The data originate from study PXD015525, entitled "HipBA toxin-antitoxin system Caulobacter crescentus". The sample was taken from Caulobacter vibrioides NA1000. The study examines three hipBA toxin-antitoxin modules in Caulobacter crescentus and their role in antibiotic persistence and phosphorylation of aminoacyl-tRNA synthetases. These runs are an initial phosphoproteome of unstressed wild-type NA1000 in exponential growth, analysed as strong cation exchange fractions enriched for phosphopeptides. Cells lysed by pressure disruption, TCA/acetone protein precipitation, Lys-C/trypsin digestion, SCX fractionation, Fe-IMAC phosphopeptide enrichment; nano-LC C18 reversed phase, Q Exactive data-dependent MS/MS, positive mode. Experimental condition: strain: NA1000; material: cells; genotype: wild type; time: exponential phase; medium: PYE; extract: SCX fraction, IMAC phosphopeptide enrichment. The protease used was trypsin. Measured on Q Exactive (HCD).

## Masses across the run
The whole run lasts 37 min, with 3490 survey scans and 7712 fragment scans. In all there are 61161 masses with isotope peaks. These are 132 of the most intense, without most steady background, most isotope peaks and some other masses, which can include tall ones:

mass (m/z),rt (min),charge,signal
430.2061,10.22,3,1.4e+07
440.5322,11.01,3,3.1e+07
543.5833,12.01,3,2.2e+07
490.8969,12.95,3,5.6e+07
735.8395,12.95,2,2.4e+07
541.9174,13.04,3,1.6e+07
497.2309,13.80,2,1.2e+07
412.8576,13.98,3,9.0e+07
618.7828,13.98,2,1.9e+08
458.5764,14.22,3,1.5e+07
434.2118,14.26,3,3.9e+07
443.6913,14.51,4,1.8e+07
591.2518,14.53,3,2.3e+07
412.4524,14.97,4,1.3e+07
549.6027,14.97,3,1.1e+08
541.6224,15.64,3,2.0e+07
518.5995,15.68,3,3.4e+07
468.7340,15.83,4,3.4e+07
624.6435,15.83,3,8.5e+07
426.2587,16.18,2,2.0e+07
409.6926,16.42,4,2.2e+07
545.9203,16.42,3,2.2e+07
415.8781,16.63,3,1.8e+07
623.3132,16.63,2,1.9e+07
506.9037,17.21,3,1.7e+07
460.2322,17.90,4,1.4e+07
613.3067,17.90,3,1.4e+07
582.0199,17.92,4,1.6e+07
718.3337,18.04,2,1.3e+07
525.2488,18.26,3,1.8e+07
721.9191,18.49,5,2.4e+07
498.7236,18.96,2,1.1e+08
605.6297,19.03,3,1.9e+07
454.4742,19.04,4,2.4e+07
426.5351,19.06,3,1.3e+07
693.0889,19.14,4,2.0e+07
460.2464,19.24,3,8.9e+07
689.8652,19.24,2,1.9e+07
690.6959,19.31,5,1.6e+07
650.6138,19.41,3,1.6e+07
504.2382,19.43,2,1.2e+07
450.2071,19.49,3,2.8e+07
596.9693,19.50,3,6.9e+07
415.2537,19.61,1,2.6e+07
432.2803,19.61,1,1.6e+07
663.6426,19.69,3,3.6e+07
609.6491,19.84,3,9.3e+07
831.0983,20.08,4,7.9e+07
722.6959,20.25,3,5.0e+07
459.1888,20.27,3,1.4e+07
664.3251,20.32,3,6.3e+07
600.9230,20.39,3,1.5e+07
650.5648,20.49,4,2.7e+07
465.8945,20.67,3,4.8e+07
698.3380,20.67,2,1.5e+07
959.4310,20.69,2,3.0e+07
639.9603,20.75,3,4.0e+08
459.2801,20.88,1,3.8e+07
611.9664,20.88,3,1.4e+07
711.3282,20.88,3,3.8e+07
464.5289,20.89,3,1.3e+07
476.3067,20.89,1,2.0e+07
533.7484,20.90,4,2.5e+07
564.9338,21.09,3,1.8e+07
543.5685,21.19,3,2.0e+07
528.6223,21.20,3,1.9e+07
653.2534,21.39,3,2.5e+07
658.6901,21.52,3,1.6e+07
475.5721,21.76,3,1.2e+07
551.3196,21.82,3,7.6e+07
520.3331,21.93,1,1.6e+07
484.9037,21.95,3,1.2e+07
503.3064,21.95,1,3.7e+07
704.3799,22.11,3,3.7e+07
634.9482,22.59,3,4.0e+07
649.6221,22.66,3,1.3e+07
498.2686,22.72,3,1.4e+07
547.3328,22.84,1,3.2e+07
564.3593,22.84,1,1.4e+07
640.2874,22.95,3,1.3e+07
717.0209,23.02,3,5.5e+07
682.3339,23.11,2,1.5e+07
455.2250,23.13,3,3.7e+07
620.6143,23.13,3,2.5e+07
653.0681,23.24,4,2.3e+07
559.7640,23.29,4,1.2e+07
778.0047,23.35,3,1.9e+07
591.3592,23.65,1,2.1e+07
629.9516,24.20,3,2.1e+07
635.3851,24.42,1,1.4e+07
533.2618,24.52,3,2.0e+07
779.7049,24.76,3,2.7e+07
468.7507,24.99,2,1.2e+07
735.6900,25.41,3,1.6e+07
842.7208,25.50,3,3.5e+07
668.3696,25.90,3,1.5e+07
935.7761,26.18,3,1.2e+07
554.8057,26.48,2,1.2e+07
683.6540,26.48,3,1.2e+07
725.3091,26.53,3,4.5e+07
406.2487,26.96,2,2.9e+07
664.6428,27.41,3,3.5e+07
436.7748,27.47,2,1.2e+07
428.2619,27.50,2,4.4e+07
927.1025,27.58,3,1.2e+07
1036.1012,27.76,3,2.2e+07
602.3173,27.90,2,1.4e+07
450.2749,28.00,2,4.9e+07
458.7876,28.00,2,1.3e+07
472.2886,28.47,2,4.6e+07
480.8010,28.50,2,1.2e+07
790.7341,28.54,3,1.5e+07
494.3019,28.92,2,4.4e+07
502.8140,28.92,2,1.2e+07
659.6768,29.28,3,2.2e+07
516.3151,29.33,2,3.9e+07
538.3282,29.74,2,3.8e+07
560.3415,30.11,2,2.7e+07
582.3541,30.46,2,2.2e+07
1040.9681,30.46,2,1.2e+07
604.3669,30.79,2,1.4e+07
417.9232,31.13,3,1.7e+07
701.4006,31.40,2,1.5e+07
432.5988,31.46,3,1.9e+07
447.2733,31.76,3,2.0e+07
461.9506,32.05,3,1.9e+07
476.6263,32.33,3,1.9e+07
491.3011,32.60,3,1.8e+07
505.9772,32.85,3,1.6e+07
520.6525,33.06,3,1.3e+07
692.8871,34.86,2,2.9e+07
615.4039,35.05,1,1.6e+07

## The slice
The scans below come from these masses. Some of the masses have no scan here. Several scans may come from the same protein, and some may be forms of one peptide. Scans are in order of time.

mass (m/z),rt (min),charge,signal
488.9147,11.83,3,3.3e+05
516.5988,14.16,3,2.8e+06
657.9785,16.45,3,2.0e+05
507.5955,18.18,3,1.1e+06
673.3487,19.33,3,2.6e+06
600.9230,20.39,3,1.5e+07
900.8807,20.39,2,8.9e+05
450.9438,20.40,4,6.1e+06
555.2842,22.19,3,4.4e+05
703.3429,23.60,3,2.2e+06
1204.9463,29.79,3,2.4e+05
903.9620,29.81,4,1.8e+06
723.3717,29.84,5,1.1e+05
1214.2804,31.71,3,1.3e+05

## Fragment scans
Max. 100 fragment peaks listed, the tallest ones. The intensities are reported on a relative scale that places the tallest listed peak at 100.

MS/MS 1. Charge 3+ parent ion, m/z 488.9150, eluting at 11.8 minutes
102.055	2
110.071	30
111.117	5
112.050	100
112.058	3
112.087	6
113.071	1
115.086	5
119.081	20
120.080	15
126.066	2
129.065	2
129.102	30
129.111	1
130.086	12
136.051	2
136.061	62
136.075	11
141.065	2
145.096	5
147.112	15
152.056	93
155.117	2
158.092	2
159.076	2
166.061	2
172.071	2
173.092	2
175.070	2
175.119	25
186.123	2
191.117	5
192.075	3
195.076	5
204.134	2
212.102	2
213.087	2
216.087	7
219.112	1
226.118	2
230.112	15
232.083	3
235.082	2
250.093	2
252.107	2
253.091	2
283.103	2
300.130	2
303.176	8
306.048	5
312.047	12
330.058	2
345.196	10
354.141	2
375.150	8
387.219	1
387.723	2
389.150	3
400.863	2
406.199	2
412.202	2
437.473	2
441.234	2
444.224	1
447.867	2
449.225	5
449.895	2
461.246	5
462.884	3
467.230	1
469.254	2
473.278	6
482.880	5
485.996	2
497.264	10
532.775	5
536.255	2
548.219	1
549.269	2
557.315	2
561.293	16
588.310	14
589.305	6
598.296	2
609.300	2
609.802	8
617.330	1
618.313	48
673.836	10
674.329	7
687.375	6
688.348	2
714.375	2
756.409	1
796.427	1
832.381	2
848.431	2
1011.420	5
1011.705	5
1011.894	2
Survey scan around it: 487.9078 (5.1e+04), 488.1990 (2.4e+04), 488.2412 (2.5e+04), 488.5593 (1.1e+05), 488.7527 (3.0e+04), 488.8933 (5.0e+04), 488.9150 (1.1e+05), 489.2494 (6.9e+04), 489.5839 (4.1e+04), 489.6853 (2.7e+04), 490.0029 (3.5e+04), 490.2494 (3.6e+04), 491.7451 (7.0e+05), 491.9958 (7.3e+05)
Identified fragments: 175.119 y1 +R | 387.219 y8^2+ | 497.264 y10^2+ +GY | 532.775 y11^2+ +A | 561.293 y12^2+ +G | 618.313 y13^2+ +N | 230.112 b2 +TQ | 158.092 y1-NH3 | 557.315 y5-NH3 | 756.409 y8-NH3 | 609.802 y13-NH3^2+ | 673.836 y14-NH3^2+ | 212.102 b2-H2O | 213.087 b2-NH3 | 300.130 internal QNG | 112.087 imm. R-NH3 | 136.075 imm. Y
Leading candidate: TQNGAGYGAAGVSRR
Match confidence: high
Next best: -
Protein: Carboxypeptidase Q (CCNA_02627, A0A0H3CB13)

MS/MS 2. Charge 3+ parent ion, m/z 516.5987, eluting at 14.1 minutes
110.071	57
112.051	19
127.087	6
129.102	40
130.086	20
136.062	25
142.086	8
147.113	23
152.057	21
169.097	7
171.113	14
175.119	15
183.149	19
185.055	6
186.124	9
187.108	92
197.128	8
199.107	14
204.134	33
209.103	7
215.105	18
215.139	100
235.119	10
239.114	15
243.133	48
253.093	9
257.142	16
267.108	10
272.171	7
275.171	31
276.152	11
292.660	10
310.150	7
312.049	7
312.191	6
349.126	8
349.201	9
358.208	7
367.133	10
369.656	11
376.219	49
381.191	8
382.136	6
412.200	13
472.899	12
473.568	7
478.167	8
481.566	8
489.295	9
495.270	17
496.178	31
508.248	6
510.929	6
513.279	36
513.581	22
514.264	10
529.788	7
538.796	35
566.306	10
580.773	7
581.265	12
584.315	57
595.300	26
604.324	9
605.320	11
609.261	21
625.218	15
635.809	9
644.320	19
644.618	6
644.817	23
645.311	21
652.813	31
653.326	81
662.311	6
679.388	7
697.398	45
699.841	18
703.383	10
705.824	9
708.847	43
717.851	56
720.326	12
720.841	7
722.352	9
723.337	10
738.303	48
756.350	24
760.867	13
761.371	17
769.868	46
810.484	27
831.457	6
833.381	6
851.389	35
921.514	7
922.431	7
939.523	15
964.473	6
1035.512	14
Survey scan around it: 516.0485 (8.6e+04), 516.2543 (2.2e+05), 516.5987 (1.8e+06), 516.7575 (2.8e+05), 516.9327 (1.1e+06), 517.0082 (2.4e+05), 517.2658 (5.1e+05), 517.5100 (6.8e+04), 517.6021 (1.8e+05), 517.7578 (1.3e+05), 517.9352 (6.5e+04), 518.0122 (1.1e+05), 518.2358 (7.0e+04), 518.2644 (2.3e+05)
Identified fragments: 147.113 y1 +K | 204.134 y2 +G | 275.171 y3 +A | 376.219 y4 +T | 513.279 y5 +H | 257.142 y5^2+ | 584.315 y6 +A | 292.660 y6^2+ | 697.398 y7 +I | 349.201 y7^2+ | 810.484 y8 +I | 939.523 y9 +E | 538.796 y10^2+ +H | 653.326 y12^2+ +ND | 717.851 y13^2+ +E | 243.133 b2 +LE | 609.261 b5 +NDH | 738.303 b6 +E | 369.656 b6^2+ | 851.389 b7 +I | 964.473 b8 +I | 1035.512 b9 +A | 129.102 y1-H2O | 130.086 y1-NH3 | 186.124 y2-H2O | 187.108 y2-NH3 | 358.208 y4-H2O | 495.270 y5-H2O | 566.306 y6-H2O | 679.388 y7-H2O | 921.514 y9-H2O | 529.788 y10-H2O^2+ | 644.320 y12-H2O^2+ | 644.817 y12-NH3^2+ | 708.847 y13-H2O^2+ | 833.381 b7-H2O | 215.139 a2 | 581.265 a5 | 209.103 internal AH | 239.114 internal HT | 253.093 internal DH | 267.108 internal HE | 310.150 internal AHT | 367.133 internal NDH | 382.136 internal DHE | 496.178 internal ENDH | 110.071 imm. H
Leading candidate: LENDHEIIAHTAGK
Match confidence: very high
Next best: -
Protein: Translation initiation factor IF-1 (infA, Q9A5V4)

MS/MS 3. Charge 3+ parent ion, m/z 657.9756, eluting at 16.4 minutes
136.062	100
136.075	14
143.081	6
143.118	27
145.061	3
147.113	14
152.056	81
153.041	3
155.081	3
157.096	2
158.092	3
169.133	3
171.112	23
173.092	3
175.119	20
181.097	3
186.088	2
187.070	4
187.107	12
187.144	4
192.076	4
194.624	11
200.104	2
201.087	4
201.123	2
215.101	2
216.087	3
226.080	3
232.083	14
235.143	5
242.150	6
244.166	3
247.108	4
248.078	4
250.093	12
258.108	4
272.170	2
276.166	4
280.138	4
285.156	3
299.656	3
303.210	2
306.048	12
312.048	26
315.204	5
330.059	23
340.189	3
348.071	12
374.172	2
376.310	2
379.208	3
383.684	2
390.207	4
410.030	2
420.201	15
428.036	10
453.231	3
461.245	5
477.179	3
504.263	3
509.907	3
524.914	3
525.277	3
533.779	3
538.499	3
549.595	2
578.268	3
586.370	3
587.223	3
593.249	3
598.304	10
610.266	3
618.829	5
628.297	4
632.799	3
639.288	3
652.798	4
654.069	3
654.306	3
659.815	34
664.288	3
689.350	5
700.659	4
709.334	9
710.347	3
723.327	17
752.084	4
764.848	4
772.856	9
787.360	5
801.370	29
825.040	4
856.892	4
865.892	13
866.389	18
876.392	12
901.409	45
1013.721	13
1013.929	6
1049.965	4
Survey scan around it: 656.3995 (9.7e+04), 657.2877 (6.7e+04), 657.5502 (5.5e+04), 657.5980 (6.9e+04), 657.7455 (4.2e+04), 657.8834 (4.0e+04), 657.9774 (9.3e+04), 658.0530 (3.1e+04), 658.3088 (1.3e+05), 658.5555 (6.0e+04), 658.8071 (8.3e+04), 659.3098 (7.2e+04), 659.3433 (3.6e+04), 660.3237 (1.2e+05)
Identified fragments: 175.119 y1 +R | 420.201 y4 +GMG | 723.327 y13^2+ | 772.856 y14^2+ +V | 801.370 y15^2+ +G | 865.892 y16^2+ +E | 901.409 y17^2+ +A | 171.112 b2 +AV | 242.150 b3 +A | 158.092 y1-NH3 | 856.892 y16-H2O^2+ | 710.347 b14-H2O^2+ | 143.118 a2 | 258.108 internal AEG | 866.389 y16^2+ iso1
Leading candidate: AVAEGVEPVGRQDEDGMGR
Match confidence: high
Next best: -
Protein: Glyoxalase family protein (CCNA_02226, A0A0H3CA53)

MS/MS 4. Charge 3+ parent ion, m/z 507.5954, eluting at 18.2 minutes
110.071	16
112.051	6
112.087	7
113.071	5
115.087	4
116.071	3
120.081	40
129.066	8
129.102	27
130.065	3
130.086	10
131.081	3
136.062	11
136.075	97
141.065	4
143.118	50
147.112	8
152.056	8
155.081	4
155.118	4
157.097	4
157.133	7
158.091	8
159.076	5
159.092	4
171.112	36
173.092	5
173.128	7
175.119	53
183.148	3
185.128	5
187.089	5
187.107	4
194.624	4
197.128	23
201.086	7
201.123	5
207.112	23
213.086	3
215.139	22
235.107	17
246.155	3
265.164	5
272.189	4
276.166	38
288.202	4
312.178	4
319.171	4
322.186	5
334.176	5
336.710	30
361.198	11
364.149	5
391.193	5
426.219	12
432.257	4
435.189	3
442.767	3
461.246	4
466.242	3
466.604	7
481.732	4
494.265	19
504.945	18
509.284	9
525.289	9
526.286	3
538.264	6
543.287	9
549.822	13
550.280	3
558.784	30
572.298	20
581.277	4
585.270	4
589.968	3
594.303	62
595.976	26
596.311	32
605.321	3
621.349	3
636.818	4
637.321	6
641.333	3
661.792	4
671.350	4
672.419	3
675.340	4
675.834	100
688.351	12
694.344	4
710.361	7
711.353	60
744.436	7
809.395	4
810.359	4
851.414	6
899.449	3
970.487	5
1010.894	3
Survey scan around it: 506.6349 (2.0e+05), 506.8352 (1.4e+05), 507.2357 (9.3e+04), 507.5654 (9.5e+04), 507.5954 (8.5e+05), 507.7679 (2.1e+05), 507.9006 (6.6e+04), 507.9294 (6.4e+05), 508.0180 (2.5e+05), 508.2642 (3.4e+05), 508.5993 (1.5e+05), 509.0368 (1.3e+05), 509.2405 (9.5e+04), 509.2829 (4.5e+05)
Identified fragments: 175.119 y1 +R | 288.202 y2 +L | 272.189 y4^2+ +RV | 672.419 y5 +E | 336.710 y5^2+ | 494.265 y8^2+ +AED | 558.784 y9^2+ +E | 594.303 y10^2+ +A | 675.834 y11^2+ +Y | 711.353 y12^2+ +A | 171.112 b2 +VA | 334.176 b3 +Y | 158.091 y1-NH3 | 899.449 y7-NH3 | 970.487 y8-NH3 | 143.118 a2 | 173.092 internal AE-CO | 201.086 internal AE | 207.112 internal AY-CO | 235.107 internal AY | 364.149 internal YAE | 435.189 internal AYAE | 112.087 imm. R-NH3 | 136.075 imm. Y
Leading candidate: VAYAEAEDERVLR
Match confidence: very high
Next best: -
Protein: NADP-dependent malic enzyme (CCNA_02704, A0A0H3CCV7)

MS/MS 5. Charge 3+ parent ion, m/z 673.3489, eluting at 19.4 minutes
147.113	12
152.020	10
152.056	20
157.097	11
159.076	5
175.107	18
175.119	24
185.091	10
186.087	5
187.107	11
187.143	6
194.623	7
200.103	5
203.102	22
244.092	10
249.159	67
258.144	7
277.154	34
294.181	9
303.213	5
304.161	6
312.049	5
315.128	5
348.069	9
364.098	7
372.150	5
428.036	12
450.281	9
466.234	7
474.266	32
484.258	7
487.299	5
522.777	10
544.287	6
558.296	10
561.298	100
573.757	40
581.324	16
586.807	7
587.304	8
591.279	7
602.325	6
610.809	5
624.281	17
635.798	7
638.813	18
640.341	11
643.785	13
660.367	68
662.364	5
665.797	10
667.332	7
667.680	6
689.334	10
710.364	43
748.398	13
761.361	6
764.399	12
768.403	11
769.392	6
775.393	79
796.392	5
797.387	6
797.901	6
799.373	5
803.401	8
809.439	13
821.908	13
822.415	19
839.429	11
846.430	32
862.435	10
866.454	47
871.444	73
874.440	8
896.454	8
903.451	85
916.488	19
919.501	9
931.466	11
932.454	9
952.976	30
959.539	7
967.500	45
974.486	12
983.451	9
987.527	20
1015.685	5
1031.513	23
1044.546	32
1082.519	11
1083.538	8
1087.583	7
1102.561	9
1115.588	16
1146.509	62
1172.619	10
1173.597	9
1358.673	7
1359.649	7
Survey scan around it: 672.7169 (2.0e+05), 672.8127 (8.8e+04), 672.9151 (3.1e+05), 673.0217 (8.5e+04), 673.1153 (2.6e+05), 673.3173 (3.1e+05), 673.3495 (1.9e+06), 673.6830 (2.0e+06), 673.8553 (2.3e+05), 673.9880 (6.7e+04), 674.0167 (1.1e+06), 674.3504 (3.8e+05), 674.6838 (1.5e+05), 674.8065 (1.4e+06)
Identified fragments: 175.119 y1 +R | 304.161 y2 +E | 474.266 y4 +GI | 561.298 y5 +S | 660.367 y6 +V | 775.393 y7 +D | 846.430 y8 +A | 903.451 y9 +G | 974.486 y10 +A | 1031.513 y11 +G | 1173.597 y13 +AA | 764.399 y16^2+ +RTP | 821.908 y17^2+ +D | 871.444 y18^2+ +V | 952.976 y19^2+ +Y | 277.154 b2 +IY | 748.398 b6 | 916.488 b8 +PA | 987.527 b9 +A | 1044.546 b10 +G | 522.777 b10^2+ | 1115.588 b11 +A | 558.296 b11^2+ | 586.807 b12^2+ +G | 1358.673 b14 +AD | 862.435 y18-H2O^2+ | 249.159 a2 | 1087.583 a11 | 186.087 internal GAG | 187.107 internal VS | 200.103 internal AAG | 244.092 internal GAD | 258.144 internal SGI | 315.128 internal AGAD | 587.304 b12^2+ iso1 | 822.415 y17^2+ iso1
Leading candidate: IYVDRTPAAGAGADVSGIER
Match confidence: very high
Next best: -
Protein: Carboxypeptidase Q (CCNA_02627, A0A0H3CB13)

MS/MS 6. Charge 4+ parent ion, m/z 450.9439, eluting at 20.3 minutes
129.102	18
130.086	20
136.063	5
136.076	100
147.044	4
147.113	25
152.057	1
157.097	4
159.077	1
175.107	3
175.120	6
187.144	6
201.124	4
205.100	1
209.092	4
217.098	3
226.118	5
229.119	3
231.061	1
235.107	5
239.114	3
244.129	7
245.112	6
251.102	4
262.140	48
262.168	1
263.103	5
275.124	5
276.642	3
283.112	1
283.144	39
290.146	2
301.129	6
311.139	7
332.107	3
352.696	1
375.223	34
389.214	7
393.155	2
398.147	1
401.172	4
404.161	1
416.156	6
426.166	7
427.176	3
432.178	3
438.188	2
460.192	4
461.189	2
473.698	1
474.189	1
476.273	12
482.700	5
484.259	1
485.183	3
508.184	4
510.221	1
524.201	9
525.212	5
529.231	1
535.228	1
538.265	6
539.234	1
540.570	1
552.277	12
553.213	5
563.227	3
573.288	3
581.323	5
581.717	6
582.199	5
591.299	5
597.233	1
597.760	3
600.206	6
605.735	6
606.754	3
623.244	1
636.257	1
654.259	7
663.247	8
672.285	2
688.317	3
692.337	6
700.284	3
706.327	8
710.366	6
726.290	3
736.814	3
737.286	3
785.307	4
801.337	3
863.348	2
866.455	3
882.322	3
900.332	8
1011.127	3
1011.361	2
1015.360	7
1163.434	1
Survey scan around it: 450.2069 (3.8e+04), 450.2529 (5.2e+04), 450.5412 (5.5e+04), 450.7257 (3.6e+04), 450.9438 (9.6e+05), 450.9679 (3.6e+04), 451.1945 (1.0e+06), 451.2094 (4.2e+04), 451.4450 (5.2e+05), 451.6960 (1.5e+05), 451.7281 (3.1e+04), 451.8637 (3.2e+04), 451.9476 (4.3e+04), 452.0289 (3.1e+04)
Identified fragments: 147.113 y1 +K | 262.140 y2 +D | 375.223 y3 +L | 476.273 y4 +T | 591.299 y5 +D | 706.327 y6 +D | 311.139 b2 +YF | 426.166 b3 +D | 726.290 b5 +YH | 863.348 b6 +H | 432.178 b6^2+ | 482.700 b7^2+ +T | 605.735 b9^2+ +MD | 404.161 b9^3+ | 663.247 b10^2+ +D | 129.102 y1-H2O | 130.086 y1-NH3 | 244.129 y2-H2O | 245.112 y2-NH3 | 573.288 y5-H2O | 688.317 y6-H2O | 529.231 y9-H2O^2+ | 597.760 y10-H2O^2+ | 736.814 y12-H2O^2+ | 473.698 b7-H2O^2+ | 283.144 a2 | 201.124 internal LD-CO | 229.119 internal LD | 231.061 internal DD | 235.107 internal FD-CO | 239.114 internal HT | 263.103 internal FD | 275.124 internal HH | 301.129 internal YH | 332.107 internal DDT | 416.156 internal DYH | 438.188 internal YHH | 485.183 internal HTMD | 539.234 internal YHHT | 553.213 internal DYHH | 563.227 internal FDYH | 136.076 imm. Y
Leading candidate: YFDYHHTMDDTLDK
Match confidence: very high
Next best: -
Protein: Carboxypeptidase Q (CCNA_02627, A0A0H3CB13)

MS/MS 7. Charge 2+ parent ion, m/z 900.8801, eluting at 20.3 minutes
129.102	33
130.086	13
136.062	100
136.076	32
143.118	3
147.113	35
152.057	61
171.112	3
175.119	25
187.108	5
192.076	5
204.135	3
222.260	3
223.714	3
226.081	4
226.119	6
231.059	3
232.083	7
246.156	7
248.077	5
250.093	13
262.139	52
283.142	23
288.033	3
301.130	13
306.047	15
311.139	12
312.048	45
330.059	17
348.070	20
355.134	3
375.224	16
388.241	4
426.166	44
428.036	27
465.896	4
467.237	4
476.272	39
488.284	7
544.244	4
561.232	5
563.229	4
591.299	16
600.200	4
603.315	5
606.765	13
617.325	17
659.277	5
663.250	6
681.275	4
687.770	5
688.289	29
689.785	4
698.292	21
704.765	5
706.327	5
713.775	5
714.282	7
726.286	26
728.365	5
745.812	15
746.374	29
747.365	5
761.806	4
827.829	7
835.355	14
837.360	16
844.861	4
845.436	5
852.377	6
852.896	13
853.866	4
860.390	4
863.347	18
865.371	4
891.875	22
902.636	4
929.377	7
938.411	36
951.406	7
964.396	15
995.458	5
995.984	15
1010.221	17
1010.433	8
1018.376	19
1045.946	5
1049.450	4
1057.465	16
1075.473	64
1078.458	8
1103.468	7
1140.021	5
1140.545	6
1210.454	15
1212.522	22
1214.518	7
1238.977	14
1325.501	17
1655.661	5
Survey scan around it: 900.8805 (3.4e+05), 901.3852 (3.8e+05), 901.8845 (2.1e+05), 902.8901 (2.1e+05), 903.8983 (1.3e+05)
Same neutral mass as scan 6, at another charge and at about the same time. Recurring here: that scan's b6, b10^2+, y1, y2, y3, y4, y5 and y6.
Identified fragments: 147.113 y1 +K | 262.139 y2 +D | 375.224 y3 +L | 476.272 y4 +T | 591.299 y5 +D | 706.327 y6 +D | 837.360 y7 +M | 938.411 y8 +T | 1075.473 y9 +H | 1212.522 y10 +H | 606.765 y10^2+ | 688.289 y11^2+ +Y | 745.812 y12^2+ +D | 311.139 b2 +YF | 426.166 b3 +D | 726.286 b5 +YH | 863.347 b6 +H | 964.396 b7 +T | 1210.454 b9 +MD | 1325.501 b10 +D | 663.250 b10^2+ | 713.775 b11^2+ +T | 827.829 b13^2+ +LD | 129.102 y1-H2O | 130.086 y1-NH3 | 1057.465 y9-H2O | 704.765 b11-H2O^2+ | 283.142 a2 | 698.292 a5 | 835.355 a6 | 891.875 parent-H2O^2+ | 231.059 internal DD | 301.130 internal YH | 136.076 imm. Y | 714.282 b11^2+ iso1
Leading candidate: YFDYHHTMDDTLDK
Match confidence: very high
Next best: -
Protein: Carboxypeptidase Q (CCNA_02627, A0A0H3CB13)

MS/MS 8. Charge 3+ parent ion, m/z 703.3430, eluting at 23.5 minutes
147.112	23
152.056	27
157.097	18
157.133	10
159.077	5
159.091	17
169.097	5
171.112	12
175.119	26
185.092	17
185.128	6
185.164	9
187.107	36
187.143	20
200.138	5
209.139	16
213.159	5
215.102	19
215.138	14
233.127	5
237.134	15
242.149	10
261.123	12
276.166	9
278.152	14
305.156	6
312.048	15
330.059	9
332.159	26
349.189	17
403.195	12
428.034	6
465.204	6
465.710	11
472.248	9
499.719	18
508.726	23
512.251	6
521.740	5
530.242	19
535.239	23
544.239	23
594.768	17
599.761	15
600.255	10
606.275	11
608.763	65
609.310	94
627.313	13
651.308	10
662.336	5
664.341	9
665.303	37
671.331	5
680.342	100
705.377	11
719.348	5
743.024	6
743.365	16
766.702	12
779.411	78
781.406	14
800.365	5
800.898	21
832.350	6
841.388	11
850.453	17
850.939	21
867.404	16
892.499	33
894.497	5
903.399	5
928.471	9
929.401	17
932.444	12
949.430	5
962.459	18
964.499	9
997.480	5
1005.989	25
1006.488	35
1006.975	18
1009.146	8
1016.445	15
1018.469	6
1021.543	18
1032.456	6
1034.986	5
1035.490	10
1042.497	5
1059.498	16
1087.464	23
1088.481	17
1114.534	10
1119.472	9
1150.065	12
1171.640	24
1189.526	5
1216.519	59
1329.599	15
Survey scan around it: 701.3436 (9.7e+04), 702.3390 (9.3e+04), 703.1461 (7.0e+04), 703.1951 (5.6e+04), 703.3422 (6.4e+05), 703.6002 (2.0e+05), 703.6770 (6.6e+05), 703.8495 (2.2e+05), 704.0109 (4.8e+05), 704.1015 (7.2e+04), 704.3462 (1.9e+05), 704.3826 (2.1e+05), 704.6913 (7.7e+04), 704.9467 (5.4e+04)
Identified fragments: 147.112 y1 +K | 278.152 y2 +M | 349.189 y3 +A | 512.251 y4 +Y | 609.310 y5 +P | 305.156 y5^2+ | 680.342 y6 +A | 779.411 y7 +V | 892.499 y8 +L | 1021.543 y9 +E | 719.348 y13^2+ | 962.459 y17^2+ | 1005.989 y18^2+ +S | 185.092 b2 +PS | 671.331 b6 | 800.365 b7 +E | 929.401 b8 +E | 465.204 b8^2+ | 1016.445 b9 +S | 508.726 b9^2+ | 1087.464 b10 +A | 544.239 b10^2+ | 1216.519 b11 +E | 608.763 b11^2+ | 1329.599 b12 +L | 665.303 b12^2+ | 261.123 y2-NH3 | 332.159 y3-NH3 | 997.480 y18-NH3^2+ | 499.719 b9-H2O^2+ | 535.239 b10-H2O^2+ | 599.761 b11-H2O^2+ | 600.255 b11-NH3^2+ | 157.097 a2 | 159.077 internal SA | 169.097 internal AP | 171.112 internal VA | 185.164 internal LV-CO | 213.159 internal LV | 403.195 internal APYA | 159.091 imm. W | 1006.488 y18^2+ iso1
Leading candidate: PSWSRGEESAELVAPYAMK
Match confidence: very high
Next best: -
Protein: Carboxypeptidase Q (CCNA_02627, A0A0H3CB13)

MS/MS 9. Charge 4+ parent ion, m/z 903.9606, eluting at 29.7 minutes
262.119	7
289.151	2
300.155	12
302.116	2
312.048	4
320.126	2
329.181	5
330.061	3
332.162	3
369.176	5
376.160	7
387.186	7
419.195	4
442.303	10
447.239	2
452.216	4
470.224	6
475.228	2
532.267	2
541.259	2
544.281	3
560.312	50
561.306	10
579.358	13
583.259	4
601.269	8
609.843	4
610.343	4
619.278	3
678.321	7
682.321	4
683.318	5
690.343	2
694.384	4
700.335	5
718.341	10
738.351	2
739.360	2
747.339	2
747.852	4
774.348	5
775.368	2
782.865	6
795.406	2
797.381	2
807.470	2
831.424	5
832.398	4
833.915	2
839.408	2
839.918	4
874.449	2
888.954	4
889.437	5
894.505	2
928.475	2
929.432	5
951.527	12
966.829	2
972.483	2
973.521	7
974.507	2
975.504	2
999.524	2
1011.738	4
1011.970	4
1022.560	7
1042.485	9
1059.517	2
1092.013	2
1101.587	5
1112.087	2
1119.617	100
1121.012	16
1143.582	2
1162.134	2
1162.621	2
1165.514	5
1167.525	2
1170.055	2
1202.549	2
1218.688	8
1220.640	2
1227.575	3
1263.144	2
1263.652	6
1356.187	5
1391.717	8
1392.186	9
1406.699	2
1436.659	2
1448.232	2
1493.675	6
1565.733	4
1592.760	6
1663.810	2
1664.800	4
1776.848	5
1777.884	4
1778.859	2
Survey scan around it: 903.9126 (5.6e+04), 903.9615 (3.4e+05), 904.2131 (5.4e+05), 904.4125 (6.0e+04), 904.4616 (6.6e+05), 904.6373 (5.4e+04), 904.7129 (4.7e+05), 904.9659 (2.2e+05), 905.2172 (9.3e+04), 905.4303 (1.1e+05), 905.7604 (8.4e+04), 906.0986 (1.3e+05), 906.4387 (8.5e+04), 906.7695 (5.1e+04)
Identified fragments: 442.303 y4 | 579.358 y5 +H | 694.384 y6 +D | 807.470 y7 +L | 894.505 y8 +S | 951.527 y9 +G | 1022.560 y10 +A | 1119.617 y11 +P | 560.312 y11^2+ | 1218.688 y12 +V | 609.843 y12^2+ | 1162.134 y22^2+ | 1263.144 y24^2+ +SD | 1356.187 y26^2+ +GE | 1391.717 y27^2+ +A | 1448.232 y28^2+ +L | 300.155 b3 +DAL | 387.186 b4 +S | 619.278 b6 +TM | 718.341 b7 +V | 831.424 b8 +L | 1101.587 y11-H2O | 369.176 b4-H2O | 470.224 b5-H2O | 601.269 b6-H2O | 700.335 b7-H2O | 690.343 a7 | 302.116 internal STM-H2O | 320.126 internal STM | 329.181 internal SLQ | 332.162 internal TMV | 419.195 internal STMV | 541.259 internal PAGSLD | 610.343 y12^2+ iso1 | 1263.652 y24^2+ iso1
Leading candidate: DALSTMVLAGESDTGADRIYSLQVPAGSLDHPVVK
Match confidence: very high
Next best: -
Protein: Carboxypeptidase Q (CCNA_02627, A0A0H3CB13)

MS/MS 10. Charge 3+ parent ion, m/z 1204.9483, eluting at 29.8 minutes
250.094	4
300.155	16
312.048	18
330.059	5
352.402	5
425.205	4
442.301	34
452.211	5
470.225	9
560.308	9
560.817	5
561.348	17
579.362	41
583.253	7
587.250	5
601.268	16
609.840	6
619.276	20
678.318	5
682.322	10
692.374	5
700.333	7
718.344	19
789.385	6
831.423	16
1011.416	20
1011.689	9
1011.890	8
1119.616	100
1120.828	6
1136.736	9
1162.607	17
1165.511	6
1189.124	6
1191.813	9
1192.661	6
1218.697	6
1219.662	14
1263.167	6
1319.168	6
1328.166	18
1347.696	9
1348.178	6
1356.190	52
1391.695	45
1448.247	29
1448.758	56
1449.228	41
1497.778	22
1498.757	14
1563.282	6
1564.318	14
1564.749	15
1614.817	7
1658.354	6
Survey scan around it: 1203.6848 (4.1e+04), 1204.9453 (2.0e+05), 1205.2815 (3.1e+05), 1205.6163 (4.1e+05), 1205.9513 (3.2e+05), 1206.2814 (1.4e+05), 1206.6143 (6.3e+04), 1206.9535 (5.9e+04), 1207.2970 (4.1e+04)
The same neutral mass as scan 9, in a different charge state and at about the same time. The peaks in common include scan 9's y11, y11^2+, y12, y12^2+, y24^2+, y26^2+, y27^2+ and y28^2+.
Identified fragments: 442.301 y4 | 579.362 y5 +H | 1119.616 y11 | 560.308 y11^2+ | 1218.697 y12 +V | 609.840 y12^2+ | 1263.167 y24^2+ | 1356.190 y26^2+ +GE | 1391.695 y27^2+ +A | 1448.247 y28^2+ +L | 1497.778 y29^2+ +V | 1563.282 y30^2+ +M | 300.155 b3 +DAL | 619.276 b6 +STM | 718.344 b7 +V | 831.423 b8 +L | 1319.168 y25-NH3^2+ | 1347.696 y26-NH3^2+ | 470.225 b5-H2O | 601.268 b6-H2O | 700.333 b7-H2O | 1448.758 y28^2+ iso1
Leading candidate: DALSTMVLAGESDTGADRIYSLQVPAGSLDHPVVK
Match confidence: high
Next best: -
Protein: Carboxypeptidase Q (CCNA_02627, A0A0H3CB13)

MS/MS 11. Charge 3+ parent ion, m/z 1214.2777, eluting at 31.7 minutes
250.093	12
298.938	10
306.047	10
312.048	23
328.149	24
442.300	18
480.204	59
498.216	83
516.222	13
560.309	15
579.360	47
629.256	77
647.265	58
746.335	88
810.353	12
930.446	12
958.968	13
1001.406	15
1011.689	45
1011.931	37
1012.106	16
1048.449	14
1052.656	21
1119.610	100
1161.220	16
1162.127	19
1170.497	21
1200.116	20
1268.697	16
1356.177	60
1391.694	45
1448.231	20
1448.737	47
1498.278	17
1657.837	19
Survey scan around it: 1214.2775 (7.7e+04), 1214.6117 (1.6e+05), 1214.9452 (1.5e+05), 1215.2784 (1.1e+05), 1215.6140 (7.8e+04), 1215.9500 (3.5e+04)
Identified fragments: 442.300 y4 | 579.360 y5 +H | 1119.610 y11 | 560.309 y11^2+ | 1162.127 y22^2+ | 1356.177 y26^2+ | 1391.694 y27^2+ +A | 1448.231 y28^2+ +L | 328.149 b3 +(+27.99)-DAL | 516.222 b5 +ST | 647.265 b6 +M | 746.335 b7 +V | 930.446 b9 +LA | 498.216 b5-H2O | 629.256 b6-H2O | 1448.737 y28^2+ iso1
Leading candidate: (+27.99)-DALSTMVLAGESDTGADRIYSLQVPAGSLDHPVVK
Match confidence: very low
Next best: -
Protein: Carboxypeptidase Q (CCNA_02627, A0A0H3CB13), if the peptide is right

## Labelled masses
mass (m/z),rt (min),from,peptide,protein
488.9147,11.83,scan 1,TQNGAGYGAAGVSRR,Carboxypeptidase Q (A0A0H3CB13)
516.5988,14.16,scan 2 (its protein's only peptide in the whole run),LENDHEIIAHTAGK,infA (rests on one peptide)
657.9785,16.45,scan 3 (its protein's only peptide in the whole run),AVAEGVEPVGRQDEDGMGR,Glyoxalase family protein (A0A0H3CA53) (rests on one peptide)
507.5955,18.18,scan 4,VAYAEAEDERVLR,NADP-dependent malic enzyme (A0A0H3CCV7)
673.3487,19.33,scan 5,IYVDRTPAAGAGADVSGIER,Carboxypeptidase Q (A0A0H3CB13)
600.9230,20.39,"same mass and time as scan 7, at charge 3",YFDYHHTMDDTLDK,Carboxypeptidase Q (A0A0H3CB13)
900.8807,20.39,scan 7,YFDYHHTMDDTLDK,Carboxypeptidase Q (A0A0H3CB13)
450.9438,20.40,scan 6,YFDYHHTMDDTLDK,Carboxypeptidase Q (A0A0H3CB13)
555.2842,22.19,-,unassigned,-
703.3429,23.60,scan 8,PSWSRGEESAELVAPYAMK,Carboxypeptidase Q (A0A0H3CB13)
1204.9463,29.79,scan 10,DALSTMVLAGESDTGADRIYSLQVPAGSLDHPVVK,Carboxypeptidase Q (A0A0H3CB13)
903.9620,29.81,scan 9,DALSTMVLAGESDTGADRIYSLQVPAGSLDHPVVK,Carboxypeptidase Q (A0A0H3CB13)
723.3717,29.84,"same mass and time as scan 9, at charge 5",DALSTMVLAGESDTGADRIYSLQVPAGSLDHPVVK,Carboxypeptidase Q (A0A0H3CB13)
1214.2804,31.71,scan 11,(+27.99)-DALSTMVLAGESDTGADRIYSLQVPAGSLDHPVVK (only a guess),"Carboxypeptidase Q (A0A0H3CB13), if the peptide is right"

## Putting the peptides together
- Scans 1, 5, 6, 7, 8, 9 and 10: 5 peptides of Carboxypeptidase Q (CCNA_02627, A0A0H3CB13). These scans cover residues 90-108, 160-174, 337-371, 382-401 and 416-429 of its 467 residues. Scan 11 may belong here too.